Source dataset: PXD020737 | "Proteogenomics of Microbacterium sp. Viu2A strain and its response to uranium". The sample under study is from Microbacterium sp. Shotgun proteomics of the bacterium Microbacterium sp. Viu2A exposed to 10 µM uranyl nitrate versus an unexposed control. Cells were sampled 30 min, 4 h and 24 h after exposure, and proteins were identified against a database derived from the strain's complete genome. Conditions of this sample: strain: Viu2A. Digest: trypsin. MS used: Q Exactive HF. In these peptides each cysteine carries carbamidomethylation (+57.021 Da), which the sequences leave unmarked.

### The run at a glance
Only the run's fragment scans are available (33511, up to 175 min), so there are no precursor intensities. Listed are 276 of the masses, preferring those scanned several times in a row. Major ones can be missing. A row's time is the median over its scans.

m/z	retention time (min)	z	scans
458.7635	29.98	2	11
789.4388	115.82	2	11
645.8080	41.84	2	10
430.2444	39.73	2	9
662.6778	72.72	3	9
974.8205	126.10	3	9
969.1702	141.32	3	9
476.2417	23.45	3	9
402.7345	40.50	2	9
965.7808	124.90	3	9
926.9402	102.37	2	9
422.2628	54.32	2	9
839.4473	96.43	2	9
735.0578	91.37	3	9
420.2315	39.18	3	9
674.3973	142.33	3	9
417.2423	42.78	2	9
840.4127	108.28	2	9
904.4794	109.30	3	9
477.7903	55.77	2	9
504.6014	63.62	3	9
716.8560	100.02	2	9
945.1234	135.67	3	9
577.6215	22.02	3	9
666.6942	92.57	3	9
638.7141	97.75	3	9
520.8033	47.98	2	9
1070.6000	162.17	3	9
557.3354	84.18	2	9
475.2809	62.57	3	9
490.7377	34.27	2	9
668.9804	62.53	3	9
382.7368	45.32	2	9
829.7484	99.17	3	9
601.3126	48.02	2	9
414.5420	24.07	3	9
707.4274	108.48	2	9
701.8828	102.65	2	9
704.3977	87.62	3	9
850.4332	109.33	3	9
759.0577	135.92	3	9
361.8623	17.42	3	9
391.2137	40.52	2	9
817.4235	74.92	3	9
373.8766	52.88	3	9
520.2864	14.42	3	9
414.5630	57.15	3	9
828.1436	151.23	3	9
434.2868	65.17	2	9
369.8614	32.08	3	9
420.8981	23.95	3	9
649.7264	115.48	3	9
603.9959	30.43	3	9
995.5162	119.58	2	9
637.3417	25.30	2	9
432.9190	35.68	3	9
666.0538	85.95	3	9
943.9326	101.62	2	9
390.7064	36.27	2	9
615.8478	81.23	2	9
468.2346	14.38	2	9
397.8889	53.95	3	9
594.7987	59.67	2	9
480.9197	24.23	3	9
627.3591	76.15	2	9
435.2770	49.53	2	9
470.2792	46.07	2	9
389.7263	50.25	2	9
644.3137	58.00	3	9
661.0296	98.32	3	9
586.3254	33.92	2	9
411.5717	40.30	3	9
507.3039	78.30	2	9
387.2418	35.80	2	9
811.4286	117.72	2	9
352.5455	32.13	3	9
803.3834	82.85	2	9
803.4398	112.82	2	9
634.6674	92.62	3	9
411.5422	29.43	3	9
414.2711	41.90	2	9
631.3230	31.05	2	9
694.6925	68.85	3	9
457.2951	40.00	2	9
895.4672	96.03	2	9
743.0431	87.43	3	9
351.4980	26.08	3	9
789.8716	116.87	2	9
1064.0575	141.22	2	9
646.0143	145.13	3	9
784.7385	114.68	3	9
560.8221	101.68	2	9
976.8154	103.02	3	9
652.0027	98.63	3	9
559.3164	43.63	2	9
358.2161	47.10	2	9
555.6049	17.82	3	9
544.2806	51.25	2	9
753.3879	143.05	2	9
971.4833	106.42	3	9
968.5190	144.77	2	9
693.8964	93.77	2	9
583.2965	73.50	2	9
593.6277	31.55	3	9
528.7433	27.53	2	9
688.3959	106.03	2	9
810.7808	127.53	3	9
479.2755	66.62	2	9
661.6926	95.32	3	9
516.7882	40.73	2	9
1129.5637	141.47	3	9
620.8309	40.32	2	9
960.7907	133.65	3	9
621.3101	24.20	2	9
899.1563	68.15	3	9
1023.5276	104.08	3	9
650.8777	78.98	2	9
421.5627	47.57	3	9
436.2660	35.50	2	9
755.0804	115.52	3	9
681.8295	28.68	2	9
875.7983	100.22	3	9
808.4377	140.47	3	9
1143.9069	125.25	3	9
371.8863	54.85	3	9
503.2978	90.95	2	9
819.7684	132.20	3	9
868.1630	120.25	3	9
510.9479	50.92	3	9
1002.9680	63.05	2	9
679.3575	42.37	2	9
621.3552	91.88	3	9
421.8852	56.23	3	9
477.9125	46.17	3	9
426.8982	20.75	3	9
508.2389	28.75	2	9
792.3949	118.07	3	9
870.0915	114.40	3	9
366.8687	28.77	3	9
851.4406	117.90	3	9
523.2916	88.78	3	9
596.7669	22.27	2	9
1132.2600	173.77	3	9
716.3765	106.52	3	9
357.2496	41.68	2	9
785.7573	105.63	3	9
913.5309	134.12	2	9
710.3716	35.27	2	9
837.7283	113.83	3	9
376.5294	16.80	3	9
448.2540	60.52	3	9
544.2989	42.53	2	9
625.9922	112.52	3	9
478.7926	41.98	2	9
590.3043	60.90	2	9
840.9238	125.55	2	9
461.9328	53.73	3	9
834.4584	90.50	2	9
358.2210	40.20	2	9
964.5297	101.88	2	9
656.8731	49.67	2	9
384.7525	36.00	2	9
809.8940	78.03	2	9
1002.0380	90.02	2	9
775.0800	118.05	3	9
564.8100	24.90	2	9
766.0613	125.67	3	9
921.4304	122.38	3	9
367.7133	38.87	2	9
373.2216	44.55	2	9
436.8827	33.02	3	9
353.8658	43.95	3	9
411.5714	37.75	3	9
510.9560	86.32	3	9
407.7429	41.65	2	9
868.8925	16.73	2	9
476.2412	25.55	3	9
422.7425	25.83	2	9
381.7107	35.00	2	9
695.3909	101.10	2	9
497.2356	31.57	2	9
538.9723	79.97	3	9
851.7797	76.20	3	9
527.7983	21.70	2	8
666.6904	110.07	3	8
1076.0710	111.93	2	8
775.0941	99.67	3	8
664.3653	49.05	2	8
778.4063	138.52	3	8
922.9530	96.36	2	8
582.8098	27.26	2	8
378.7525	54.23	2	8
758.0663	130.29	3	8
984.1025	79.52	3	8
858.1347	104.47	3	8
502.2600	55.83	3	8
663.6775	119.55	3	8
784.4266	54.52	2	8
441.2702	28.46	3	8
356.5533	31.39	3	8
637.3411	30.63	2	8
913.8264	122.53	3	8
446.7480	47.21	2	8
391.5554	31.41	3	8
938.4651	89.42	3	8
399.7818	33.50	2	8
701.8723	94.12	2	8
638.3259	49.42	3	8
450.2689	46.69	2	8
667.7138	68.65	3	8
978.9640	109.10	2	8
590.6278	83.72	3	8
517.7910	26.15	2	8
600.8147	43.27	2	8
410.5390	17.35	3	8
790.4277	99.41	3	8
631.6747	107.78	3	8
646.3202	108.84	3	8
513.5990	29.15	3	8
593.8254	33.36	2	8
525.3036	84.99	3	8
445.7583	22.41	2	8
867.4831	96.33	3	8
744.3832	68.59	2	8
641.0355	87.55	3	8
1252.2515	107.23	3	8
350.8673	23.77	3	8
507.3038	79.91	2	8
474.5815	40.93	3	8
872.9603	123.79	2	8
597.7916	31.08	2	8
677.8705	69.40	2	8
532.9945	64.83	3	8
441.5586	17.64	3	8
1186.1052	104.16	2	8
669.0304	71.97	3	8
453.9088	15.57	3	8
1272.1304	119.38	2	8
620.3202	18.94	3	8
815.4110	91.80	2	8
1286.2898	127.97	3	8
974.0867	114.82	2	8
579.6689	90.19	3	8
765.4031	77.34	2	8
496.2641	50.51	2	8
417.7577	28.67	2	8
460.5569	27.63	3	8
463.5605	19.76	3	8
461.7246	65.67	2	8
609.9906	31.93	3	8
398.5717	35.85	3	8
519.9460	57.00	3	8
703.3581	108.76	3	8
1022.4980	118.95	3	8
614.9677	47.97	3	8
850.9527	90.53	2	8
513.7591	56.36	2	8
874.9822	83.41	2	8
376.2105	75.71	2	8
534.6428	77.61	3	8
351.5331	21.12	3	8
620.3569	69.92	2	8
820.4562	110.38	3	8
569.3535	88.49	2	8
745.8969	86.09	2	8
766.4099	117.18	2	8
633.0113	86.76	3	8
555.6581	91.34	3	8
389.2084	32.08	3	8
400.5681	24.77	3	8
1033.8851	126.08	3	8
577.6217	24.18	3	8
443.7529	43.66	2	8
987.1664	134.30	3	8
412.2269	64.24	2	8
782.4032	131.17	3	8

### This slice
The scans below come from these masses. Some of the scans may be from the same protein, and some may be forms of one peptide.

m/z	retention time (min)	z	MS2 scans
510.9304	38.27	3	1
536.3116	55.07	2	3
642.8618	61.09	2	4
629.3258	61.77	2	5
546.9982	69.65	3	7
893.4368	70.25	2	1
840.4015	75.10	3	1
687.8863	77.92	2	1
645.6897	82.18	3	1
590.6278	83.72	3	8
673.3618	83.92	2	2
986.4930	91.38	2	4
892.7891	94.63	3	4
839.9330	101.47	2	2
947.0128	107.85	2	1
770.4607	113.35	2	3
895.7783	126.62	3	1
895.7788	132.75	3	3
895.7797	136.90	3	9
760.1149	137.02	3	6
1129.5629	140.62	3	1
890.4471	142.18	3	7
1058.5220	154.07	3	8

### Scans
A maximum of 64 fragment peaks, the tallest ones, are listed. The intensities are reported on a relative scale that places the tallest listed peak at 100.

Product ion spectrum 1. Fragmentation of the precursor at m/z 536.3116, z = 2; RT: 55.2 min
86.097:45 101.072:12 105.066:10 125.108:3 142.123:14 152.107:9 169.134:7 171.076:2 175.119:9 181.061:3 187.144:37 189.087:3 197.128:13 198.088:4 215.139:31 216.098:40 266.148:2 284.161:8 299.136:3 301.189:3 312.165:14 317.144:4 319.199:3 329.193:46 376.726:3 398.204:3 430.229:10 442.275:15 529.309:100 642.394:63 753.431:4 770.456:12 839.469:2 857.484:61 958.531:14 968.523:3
Candidate sequences: {"LTSQISLPGR": 0.99}
Ion assignments:
mz,ion
86.097,L/I immonium
101.072,Q immonium
171.076,internal TS-H2O
175.119,y1
187.144,a2
189.087,internal TS
197.128,b2-H2O
198.088,internal SQ-H2O
215.139,b2
216.098,internal SQ
284.161,b3-H2O
299.136,internal TSQ-H2O
312.165,y3-NH3
317.144,internal TSQ
329.193,y3
376.726,y7-H2O(2+)
430.229,b4
442.275,y4
529.309,y5
642.394,y6
753.431,y7-NH3
770.456,y7
839.469,y8-H2O
857.484,y8
958.531,y9

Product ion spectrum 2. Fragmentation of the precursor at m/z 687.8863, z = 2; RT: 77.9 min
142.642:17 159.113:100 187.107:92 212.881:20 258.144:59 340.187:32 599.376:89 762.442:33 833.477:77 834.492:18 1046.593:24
Candidate sequences: {"SVAANVAYPLELK": 0.99}
Ion assignments:
mz,ion
159.113,a2
187.107,b2
258.144,b3
340.187,internal PLE
599.376,y5
762.442,y6
833.477,y7
1046.593,y9

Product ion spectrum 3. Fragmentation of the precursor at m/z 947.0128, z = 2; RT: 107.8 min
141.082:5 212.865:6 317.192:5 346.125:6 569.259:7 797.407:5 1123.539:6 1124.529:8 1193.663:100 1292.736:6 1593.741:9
Candidate sequences: {"AAIDETVPSLVHDLVASR": 0.60}
Ion assignments:
mz,ion
346.125,internal DET
797.407,b8
1193.663,y11
1292.736,y12

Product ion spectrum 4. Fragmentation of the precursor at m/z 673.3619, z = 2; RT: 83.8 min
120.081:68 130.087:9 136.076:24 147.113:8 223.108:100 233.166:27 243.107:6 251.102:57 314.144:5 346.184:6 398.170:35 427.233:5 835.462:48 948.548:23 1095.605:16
Candidate sequences: {"SYFLYGQQLVK": 0.90}
Ion assignments:
mz,ion
120.081,F immonium
130.087,y1-NH3
136.076,Y immonium
147.113,y1
223.108,a2
251.102,b2
314.144,internal GQQ
398.170,b3
835.462,y7
948.548,y8
1095.605,y9

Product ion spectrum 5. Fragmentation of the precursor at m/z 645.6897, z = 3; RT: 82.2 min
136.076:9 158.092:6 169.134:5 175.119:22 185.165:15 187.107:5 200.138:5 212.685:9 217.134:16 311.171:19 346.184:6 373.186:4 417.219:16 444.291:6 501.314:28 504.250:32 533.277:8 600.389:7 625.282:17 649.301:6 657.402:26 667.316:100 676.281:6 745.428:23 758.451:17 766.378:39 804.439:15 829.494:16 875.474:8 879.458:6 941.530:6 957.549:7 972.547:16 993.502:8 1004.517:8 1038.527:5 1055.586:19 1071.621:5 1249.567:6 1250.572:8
Candidate sequences: no reliable match

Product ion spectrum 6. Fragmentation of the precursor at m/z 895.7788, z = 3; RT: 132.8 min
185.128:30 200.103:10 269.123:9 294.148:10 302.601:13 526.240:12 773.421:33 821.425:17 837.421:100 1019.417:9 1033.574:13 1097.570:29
Candidate sequences: {"ALDDATAETMLAQGTVFIPTLTMM(ox)K": 0.80, "ALDDATAETMLAQGTVFIPTLTM(ox)MK": 0.10}
The site of the modification is ambiguous.
Ion assignments (best match):
mz,ion
185.128,b2
200.103,internal AQ
294.148,y2
526.240,y4
773.421,y7-CH4SO
837.421,y7
1033.574,y9-CH4SO
1097.570,y9

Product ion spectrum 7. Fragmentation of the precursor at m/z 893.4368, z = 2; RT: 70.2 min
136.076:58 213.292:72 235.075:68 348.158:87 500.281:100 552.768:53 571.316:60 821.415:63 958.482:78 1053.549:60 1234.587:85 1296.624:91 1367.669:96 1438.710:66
Candidate sequences: {"M(ox)SLAAGADMITHAPLDR": 0.90}
Ion assignments:
mz,ion
235.075,b2
348.158,b3
500.281,y4
571.316,y5
1053.549,y9
1296.624,y12
1367.669,y13
1438.710,y14

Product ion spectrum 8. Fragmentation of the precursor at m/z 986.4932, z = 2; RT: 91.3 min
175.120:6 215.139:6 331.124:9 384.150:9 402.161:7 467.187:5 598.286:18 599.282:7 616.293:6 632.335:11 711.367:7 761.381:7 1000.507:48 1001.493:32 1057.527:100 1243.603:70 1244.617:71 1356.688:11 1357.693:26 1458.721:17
Candidate sequences: {"ITGGDATLWGPAAEAEASVR": 0.90}
Ion assignments:
mz,ion
175.120,y1
215.139,b2
331.124,internal TGGD
598.286,b7-H2O
616.293,b7
632.335,y6
711.367,b8-H2O
761.381,y7
1000.507,y10
1057.527,y11
1243.603,y12
1244.617,y12 13C
1356.688,y13

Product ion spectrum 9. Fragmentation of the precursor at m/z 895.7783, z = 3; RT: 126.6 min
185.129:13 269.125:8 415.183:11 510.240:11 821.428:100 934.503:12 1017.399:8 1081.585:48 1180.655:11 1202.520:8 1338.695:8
Candidate sequences: {"ALDDATAETM(ox)LAQGTVFIPTLTMMK": 0.90}
Ion assignments:
mz,ion
185.129,b2
415.183,b4
510.240,y4
821.428,y7
934.503,y8
1017.399,b10-H2O
1081.585,y9
1180.655,y10
1338.695,y12

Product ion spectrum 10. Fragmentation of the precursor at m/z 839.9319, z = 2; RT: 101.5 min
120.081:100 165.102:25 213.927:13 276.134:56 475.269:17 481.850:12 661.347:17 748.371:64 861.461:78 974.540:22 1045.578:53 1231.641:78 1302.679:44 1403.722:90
Candidate sequences: {"FQTAGEALLSWTAQR": 0.99}
Ion assignments:
mz,ion
120.081,F immonium
276.134,b2
661.347,y5
748.371,y6
861.461,y7
974.540,y8
1045.578,y9
1231.641,y11
1302.679,y12
1403.722,y13

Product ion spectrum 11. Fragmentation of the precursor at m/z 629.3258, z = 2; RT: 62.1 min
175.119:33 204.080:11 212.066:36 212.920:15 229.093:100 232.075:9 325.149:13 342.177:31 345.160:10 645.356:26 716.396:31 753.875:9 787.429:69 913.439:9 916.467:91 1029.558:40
Candidate sequences: {"NNLEAAEEIVR": 0.99}
Ion assignments:
mz,ion
175.119,y1
212.066,b2-NH3
229.093,b2
325.149,b3-NH3
342.177,b3
645.356,y5
716.396,y6
787.429,y7
916.467,y8
1029.558,y9

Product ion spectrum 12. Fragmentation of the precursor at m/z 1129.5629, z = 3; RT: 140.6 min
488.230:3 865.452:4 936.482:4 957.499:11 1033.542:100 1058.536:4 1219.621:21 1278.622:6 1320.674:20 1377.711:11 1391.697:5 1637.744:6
Candidate sequences: {"GRESLETLATYGVTTGLDMATWPASQFQSLR": 0.90}
Ion assignments:
mz,ion
865.452,y7
936.482,y8
957.499,b9
1033.542,y9
1058.536,b10
1219.621,y10
1278.622,b12
1320.674,y11
1377.711,b13
1391.697,y12
1637.744,y14

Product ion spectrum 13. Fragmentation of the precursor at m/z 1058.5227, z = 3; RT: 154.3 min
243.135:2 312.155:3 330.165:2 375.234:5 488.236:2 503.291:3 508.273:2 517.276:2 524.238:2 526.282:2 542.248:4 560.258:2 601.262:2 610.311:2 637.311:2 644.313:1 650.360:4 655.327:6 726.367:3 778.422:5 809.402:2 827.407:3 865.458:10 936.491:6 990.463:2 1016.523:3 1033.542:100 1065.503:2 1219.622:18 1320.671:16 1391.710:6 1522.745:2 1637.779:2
Compared with scan 12, this peptide measures about 213.12 Da lighter. Shared peaks include that scan's y7, y8, y9, y10, y11, y12 and y14. Shifted by that mass: scan 12's b12 to 1065.503 (b10 here).
Candidate sequences: {"ESLETLATYGVTTGLDMATWPASQFQSLR": 0.99}
Ion assignments:
mz,ion
243.135,internal LE
312.155,b3-H2O
330.165,b3
375.234,y3
503.291,y4
508.273,y9-H2O(2+)
517.276,y9(2+)
542.248,b5-H2O
560.258,b5
610.311,y10(2+)
650.360,y5
655.327,b6-H2O
726.367,b7-H2O
778.422,y6
827.407,b8-H2O
865.458,y7
936.491,y8
990.463,b9-H2O
1016.523,y9-NH3
1033.542,y9
1065.503,b10
1219.622,y10
1320.671,y11
1391.710,y12
1522.745,y13
1637.779,y14

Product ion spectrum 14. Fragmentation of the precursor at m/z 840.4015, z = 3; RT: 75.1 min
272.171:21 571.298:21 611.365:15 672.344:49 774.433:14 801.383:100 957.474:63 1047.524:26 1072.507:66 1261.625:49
Candidate sequences: {"GRNAVLYSGEVDWDGVETGNQPR": 0.85}
Ion assignments:
mz,ion
272.171,y2
571.298,y5
611.365,b6
672.344,y6
774.433,b7
801.383,y7
957.474,y9
1047.524,b10
1072.507,y10
1261.625,b12

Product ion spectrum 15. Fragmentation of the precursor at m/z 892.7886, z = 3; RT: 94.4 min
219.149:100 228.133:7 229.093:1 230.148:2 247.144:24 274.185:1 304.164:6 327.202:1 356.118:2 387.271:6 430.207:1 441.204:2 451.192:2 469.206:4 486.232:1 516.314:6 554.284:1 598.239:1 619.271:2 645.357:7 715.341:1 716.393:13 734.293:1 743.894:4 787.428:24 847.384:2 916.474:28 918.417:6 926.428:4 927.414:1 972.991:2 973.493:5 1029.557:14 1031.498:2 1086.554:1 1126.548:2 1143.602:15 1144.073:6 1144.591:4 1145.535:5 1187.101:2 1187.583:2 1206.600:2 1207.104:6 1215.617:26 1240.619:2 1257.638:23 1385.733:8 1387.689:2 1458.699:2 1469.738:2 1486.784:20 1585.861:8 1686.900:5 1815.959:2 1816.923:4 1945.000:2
Against scan 11, the neutral mass is about 1418.71 Da heavier. Recurring here: that scan's y5, y6, y7, y8 and y9.
Candidate sequences: {"FVGSGGNLEETVTKNNLEAAEEIVR": 0.99}
Ion assignments:
mz,ion
219.149,a2
228.133,internal NL
229.093,internal NN
230.148,internal TK
247.144,b2
274.185,y2
304.164,b3
387.271,y3
430.207,b5-H2O
516.314,y4
645.357,y5
715.341,b8-NH3
716.393,y6
743.894,y13(2+)
787.428,y7
916.474,y8
972.991,y17(2+)
973.493,y17(2+) 13C
1029.557,y9
1086.554,y19(2+)
1143.602,y10
1145.535,b22(2+)
1187.101,y22(2+)
1206.600,y23-H2O(2+)
1207.104,y23-NH3(2+)
1215.617,y23(2+)
1240.619,y11-NH3
1257.638,y11
1385.733,y12
1469.738,y13-NH3
1486.784,y13
1585.861,y14
1686.900,y15
1815.959,y16
1945.000,y17

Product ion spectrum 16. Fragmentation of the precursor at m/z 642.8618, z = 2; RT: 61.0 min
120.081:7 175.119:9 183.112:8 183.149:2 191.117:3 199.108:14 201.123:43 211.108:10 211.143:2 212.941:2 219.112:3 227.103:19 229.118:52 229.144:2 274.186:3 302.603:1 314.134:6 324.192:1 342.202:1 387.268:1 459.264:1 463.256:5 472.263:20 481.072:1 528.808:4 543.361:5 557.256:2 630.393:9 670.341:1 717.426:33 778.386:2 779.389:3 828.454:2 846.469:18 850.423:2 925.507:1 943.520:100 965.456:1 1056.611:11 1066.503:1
Candidate sequences: {"EVLPESSGVIVR": 0.99}
Ion assignments:
mz,ion
175.119,y1
183.149,internal LP-CO
199.108,internal PE-CO
201.123,a2
211.108,b2-H2O
211.143,internal LP
227.103,internal PE
229.118,b2
274.186,y2
314.134,internal PES
324.192,b3-H2O
342.202,b3
387.268,y3
463.256,y9-H2O(2+)
472.263,y9(2+)
528.808,y10(2+)
543.361,y5
557.256,internal PESSGV
630.393,y6
717.426,y7
828.454,y8-H2O
846.469,y8
925.507,y9-H2O
943.520,y9
1056.611,y10

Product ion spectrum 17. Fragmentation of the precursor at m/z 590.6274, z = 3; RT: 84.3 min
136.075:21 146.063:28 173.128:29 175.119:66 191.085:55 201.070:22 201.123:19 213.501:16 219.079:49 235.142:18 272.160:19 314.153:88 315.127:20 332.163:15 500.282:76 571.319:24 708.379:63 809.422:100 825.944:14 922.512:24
Against scan 7, this peptide measures about 16.00 Da lighter. Shared peaks include that scan's y4 and y5. Shifted by that mass: scan 7's b2 to 219.079, b3 to 332.163.
Candidate sequences: {"MSLAAGADMITHAPLDR": 0.99}
Ion assignments:
mz,ion
173.128,internal SL-CO
175.119,y1
191.085,a2
201.070,b2-H2O
201.123,internal SL
219.079,b2
272.160,internal SLA
314.153,b3-H2O
315.127,internal AGAD
332.163,b3
500.282,y4
571.319,y5
708.379,y6
809.422,y7
922.512,y8

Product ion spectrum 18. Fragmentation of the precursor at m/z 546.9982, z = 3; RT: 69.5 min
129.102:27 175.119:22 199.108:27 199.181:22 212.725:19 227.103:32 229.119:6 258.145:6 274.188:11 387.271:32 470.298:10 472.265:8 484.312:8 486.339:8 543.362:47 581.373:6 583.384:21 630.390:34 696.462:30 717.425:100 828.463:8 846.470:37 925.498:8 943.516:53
Relative to scan 16, this peptide measures about 354.26 Da heavier. Recurring here: that scan's y2, y3, y5, y6, y7, y8, y9 and y9(2+). Moved by the same mass: scan 16's b2 to 583.384 (b5 here), b3 to 696.462 (b6 here).
Candidate sequences: {"ILKEVLPESSGVIVR": 0.99}
Ion assignments:
mz,ion
175.119,y1
199.108,internal PE-CO
199.181,a2
227.103,internal PE
229.119,internal EV
258.145,internal KE
274.188,y2
387.271,y3
470.298,internal LKEV
472.265,y9(2+)
484.312,b4
486.339,y4
543.362,y5
583.384,b5
630.390,y6
696.462,b6
717.425,y7
828.463,y8-H2O
846.470,y8
925.498,y9-H2O
943.516,y9

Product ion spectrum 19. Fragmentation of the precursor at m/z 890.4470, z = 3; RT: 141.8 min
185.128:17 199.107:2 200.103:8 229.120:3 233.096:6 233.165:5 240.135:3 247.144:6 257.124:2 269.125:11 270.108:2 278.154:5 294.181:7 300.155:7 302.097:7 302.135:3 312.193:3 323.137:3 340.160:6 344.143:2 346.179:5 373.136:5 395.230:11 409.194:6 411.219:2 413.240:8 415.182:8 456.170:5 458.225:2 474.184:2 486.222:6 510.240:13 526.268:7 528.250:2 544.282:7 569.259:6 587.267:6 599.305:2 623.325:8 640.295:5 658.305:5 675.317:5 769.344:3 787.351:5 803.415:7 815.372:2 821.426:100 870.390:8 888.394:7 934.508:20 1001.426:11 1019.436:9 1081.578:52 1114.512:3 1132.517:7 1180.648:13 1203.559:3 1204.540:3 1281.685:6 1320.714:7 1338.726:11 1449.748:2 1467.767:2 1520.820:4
Against scan 9, the neutral mass is about 15.99 Da lighter. The peaks in common include scan 9's b2, b4, y4, y7, y8, y9 and y10.
Candidate sequences: {"ALDDATAETMLAQGTVFIPTLTMMK": 0.99}
Ion assignments:
mz,ion
185.128,b2
199.107,internal PT
200.103,internal AQ
229.120,internal LD
233.096,internal TM
247.144,internal VF
257.124,internal AQG
278.154,y2
294.181,internal IPT-H2O
300.155,b3
302.097,internal DDA
302.135,internal TAE
312.193,internal IPT
344.143,internal LDD
346.179,internal TML
409.194,y3
411.219,y7(2+)
413.240,internal PTLT
415.182,b4
458.225,a5
486.222,b5
510.240,y4
544.282,internal PTLTM
569.259,b6-H2O
587.267,b6
623.325,y5
640.295,b7-H2O
658.305,b7
675.317,internal PTLTMM
769.344,b8-H2O
787.351,b8
803.415,y7-H2O
821.426,y7
870.390,b9-H2O
888.394,b9
934.508,y8
1001.426,b10-H2O
1019.436,b10
1081.578,y9
1114.512,b11-H2O
1132.517,b11
1180.648,y10
1203.559,b12
1281.685,y11
1320.714,y12-H2O
1338.726,y12
1449.748,y13-NH3

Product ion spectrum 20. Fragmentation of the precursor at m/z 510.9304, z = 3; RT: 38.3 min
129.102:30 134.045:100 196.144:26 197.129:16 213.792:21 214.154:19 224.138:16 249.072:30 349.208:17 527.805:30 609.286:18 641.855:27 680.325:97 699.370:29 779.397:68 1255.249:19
Candidate sequences: {"VVRVDRETVVEDD": 0.90}
Ion assignments:
mz,ion
134.045,y1
249.072,y2
527.805,b9(2+)
641.855,b11(2+)
699.370,b12(2+)

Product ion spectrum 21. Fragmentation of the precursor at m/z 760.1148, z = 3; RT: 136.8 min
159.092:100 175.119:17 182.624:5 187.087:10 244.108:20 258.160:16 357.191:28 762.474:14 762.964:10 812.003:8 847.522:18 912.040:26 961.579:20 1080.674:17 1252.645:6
Candidate sequences: {"LGWVEAVSISRPLVAEIVALR": 0.90}
Ion assignments:
mz,ion
159.092,W immonium
175.119,y1
244.108,internal GW
357.191,b3
762.474,y14(2+)
812.003,y15(2+)
847.522,y16(2+)
912.040,y17(2+)
961.579,y18(2+)
1080.674,y10

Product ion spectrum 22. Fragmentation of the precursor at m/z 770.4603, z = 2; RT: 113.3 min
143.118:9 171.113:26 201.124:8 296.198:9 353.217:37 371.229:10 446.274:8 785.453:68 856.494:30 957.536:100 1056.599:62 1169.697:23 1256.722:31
Candidate sequences: {"AVISLVTAPLESLAR": 0.99}
Ion assignments:
mz,ion
143.118,a2
171.113,b2
201.124,internal IS
353.217,b4-H2O
371.229,b4
446.274,y4
785.453,y7
856.494,y8
957.536,y9
1056.599,y10
1169.697,y11
1256.722,y12

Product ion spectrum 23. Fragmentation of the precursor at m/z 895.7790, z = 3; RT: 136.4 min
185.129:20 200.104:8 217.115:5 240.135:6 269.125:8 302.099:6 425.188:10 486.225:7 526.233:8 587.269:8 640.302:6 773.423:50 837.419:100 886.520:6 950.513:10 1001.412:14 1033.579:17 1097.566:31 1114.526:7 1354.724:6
Candidate sequences: {"ALDDATAETMLAQGTVFIPTLTMM(ox)K": 0.45, "ALDDATAETMLAQGTVFIPTLTM(ox)MK": 0.40}
The site of the modification is ambiguous.
Ion assignments (best match):
mz,ion
185.129,b2
200.104,internal AQ
302.099,internal DDA
425.188,y3
486.225,b5
526.233,y4
587.269,b6
640.302,b7-H2O
773.423,y7-CH4SO
837.419,y7
950.513,y8
1001.412,b10-H2O
1033.579,y9-CH4SO
1097.566,y9
1114.526,b11-H2O
1354.724,y12

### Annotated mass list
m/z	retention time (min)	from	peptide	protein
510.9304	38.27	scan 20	VVRVDRETVVEDD	Potassium transporter Trk (A0ACD4B6U3)
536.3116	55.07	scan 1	LTSQISLPGR	Ribonuclease E (A0AAD3X5V5)
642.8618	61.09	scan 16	EVLPESSGVIVR	Ribonuclease E (A0AAD3X5V5)
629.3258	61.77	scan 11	NNLEAAEEIVR	Ribonuclease E (A0AAD3X5V5)
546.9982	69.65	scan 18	ILKEVLPESSGVIVR	Ribonuclease E (A0AAD3X5V5)
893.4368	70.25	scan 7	M(ox)SLAAGADMITHAPLDR	Amidohydrolase (A0A2T7VZK8)
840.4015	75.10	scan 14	GRNAVLYSGEVDWDGVETGNQPR	Ribonuclease E (A0AAD3X5V5)
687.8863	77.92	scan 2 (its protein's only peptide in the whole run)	SVAANVAYPLELK	Betaine/proline/choline family ABC transporter ATP-binding protein (A0ACD4B6F9) (rests on one peptide)
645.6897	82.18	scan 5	no label	-
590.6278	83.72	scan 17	MSLAAGADMITHAPLDR	Amidohydrolase (A0A2T7VZK8)
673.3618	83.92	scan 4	SYFLYGQQLVK	prfB
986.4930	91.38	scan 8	ITGGDATLWGPAAEAEASVR	pgi
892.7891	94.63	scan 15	FVGSGGNLEETVTKNNLEAAEEIVR	Ribonuclease E (A0AAD3X5V5)
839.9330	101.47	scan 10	FQTAGEALLSWTAQR	DUF1990 domain-containing protein (A0A4Y4B5R6)
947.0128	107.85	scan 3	AAIDETVPSLVHDLVASR (uncertain)	pgi, if the peptide is right
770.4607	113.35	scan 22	AVISLVTAPLESLAR	nagA
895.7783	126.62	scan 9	ALDDATAETM(ox)LAQGTVFIPTLTMMK	Amidohydrolase (A0A2T7VZK8)
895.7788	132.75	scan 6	ALDDATAETMLAQGTVFIPTLTMM(ox)K (site uncertain)	Amidohydrolase (A0A2T7VZK8)
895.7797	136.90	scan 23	ALDDATAETMLAQGTVFIPTLTMM(ox)K (site uncertain)	Amidohydrolase (A0A2T7VZK8)
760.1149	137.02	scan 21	LGWVEAVSISRPLVAEIVALR	pgi
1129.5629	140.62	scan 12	GRESLETLATYGVTTGLDMATWPASQFQSLR	Amidohydrolase (A0A2T7VZK8)
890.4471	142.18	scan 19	ALDDATAETMLAQGTVFIPTLTMMK	Amidohydrolase (A0A2T7VZK8)
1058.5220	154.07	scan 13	ESLETLATYGVTTGLDMATWPASQFQSLR	Amidohydrolase (A0A2T7VZK8)

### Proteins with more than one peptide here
- Scans 1, 11, 14, 15, 16 and 18: 6 peptides of Ribonuclease E (F6W70_09845, A0AAD3X5V5, Microbacterium maritypicum). These scans cover residues 347-369, 397-406, 434-448 and 587-611 of its 864 residues.
- Scans 6, 7, 9, 12, 13, 17, 19 and 23: 4 peptides of Amidohydrolase (DC432_14890, A0A2T7VZK8, Microbacterium testaceum). These scans cover residues 74-104 and 199-240 of its 388 residues.
- Scans 8 and 21: 2 peptides of Glucose-6-phosphate isomerase (pgi, A0A4Y4BCR0, Microbacterium maritypicum). These scans cover residues 31-71 of its 535 residues. Scan 3 may belong here too.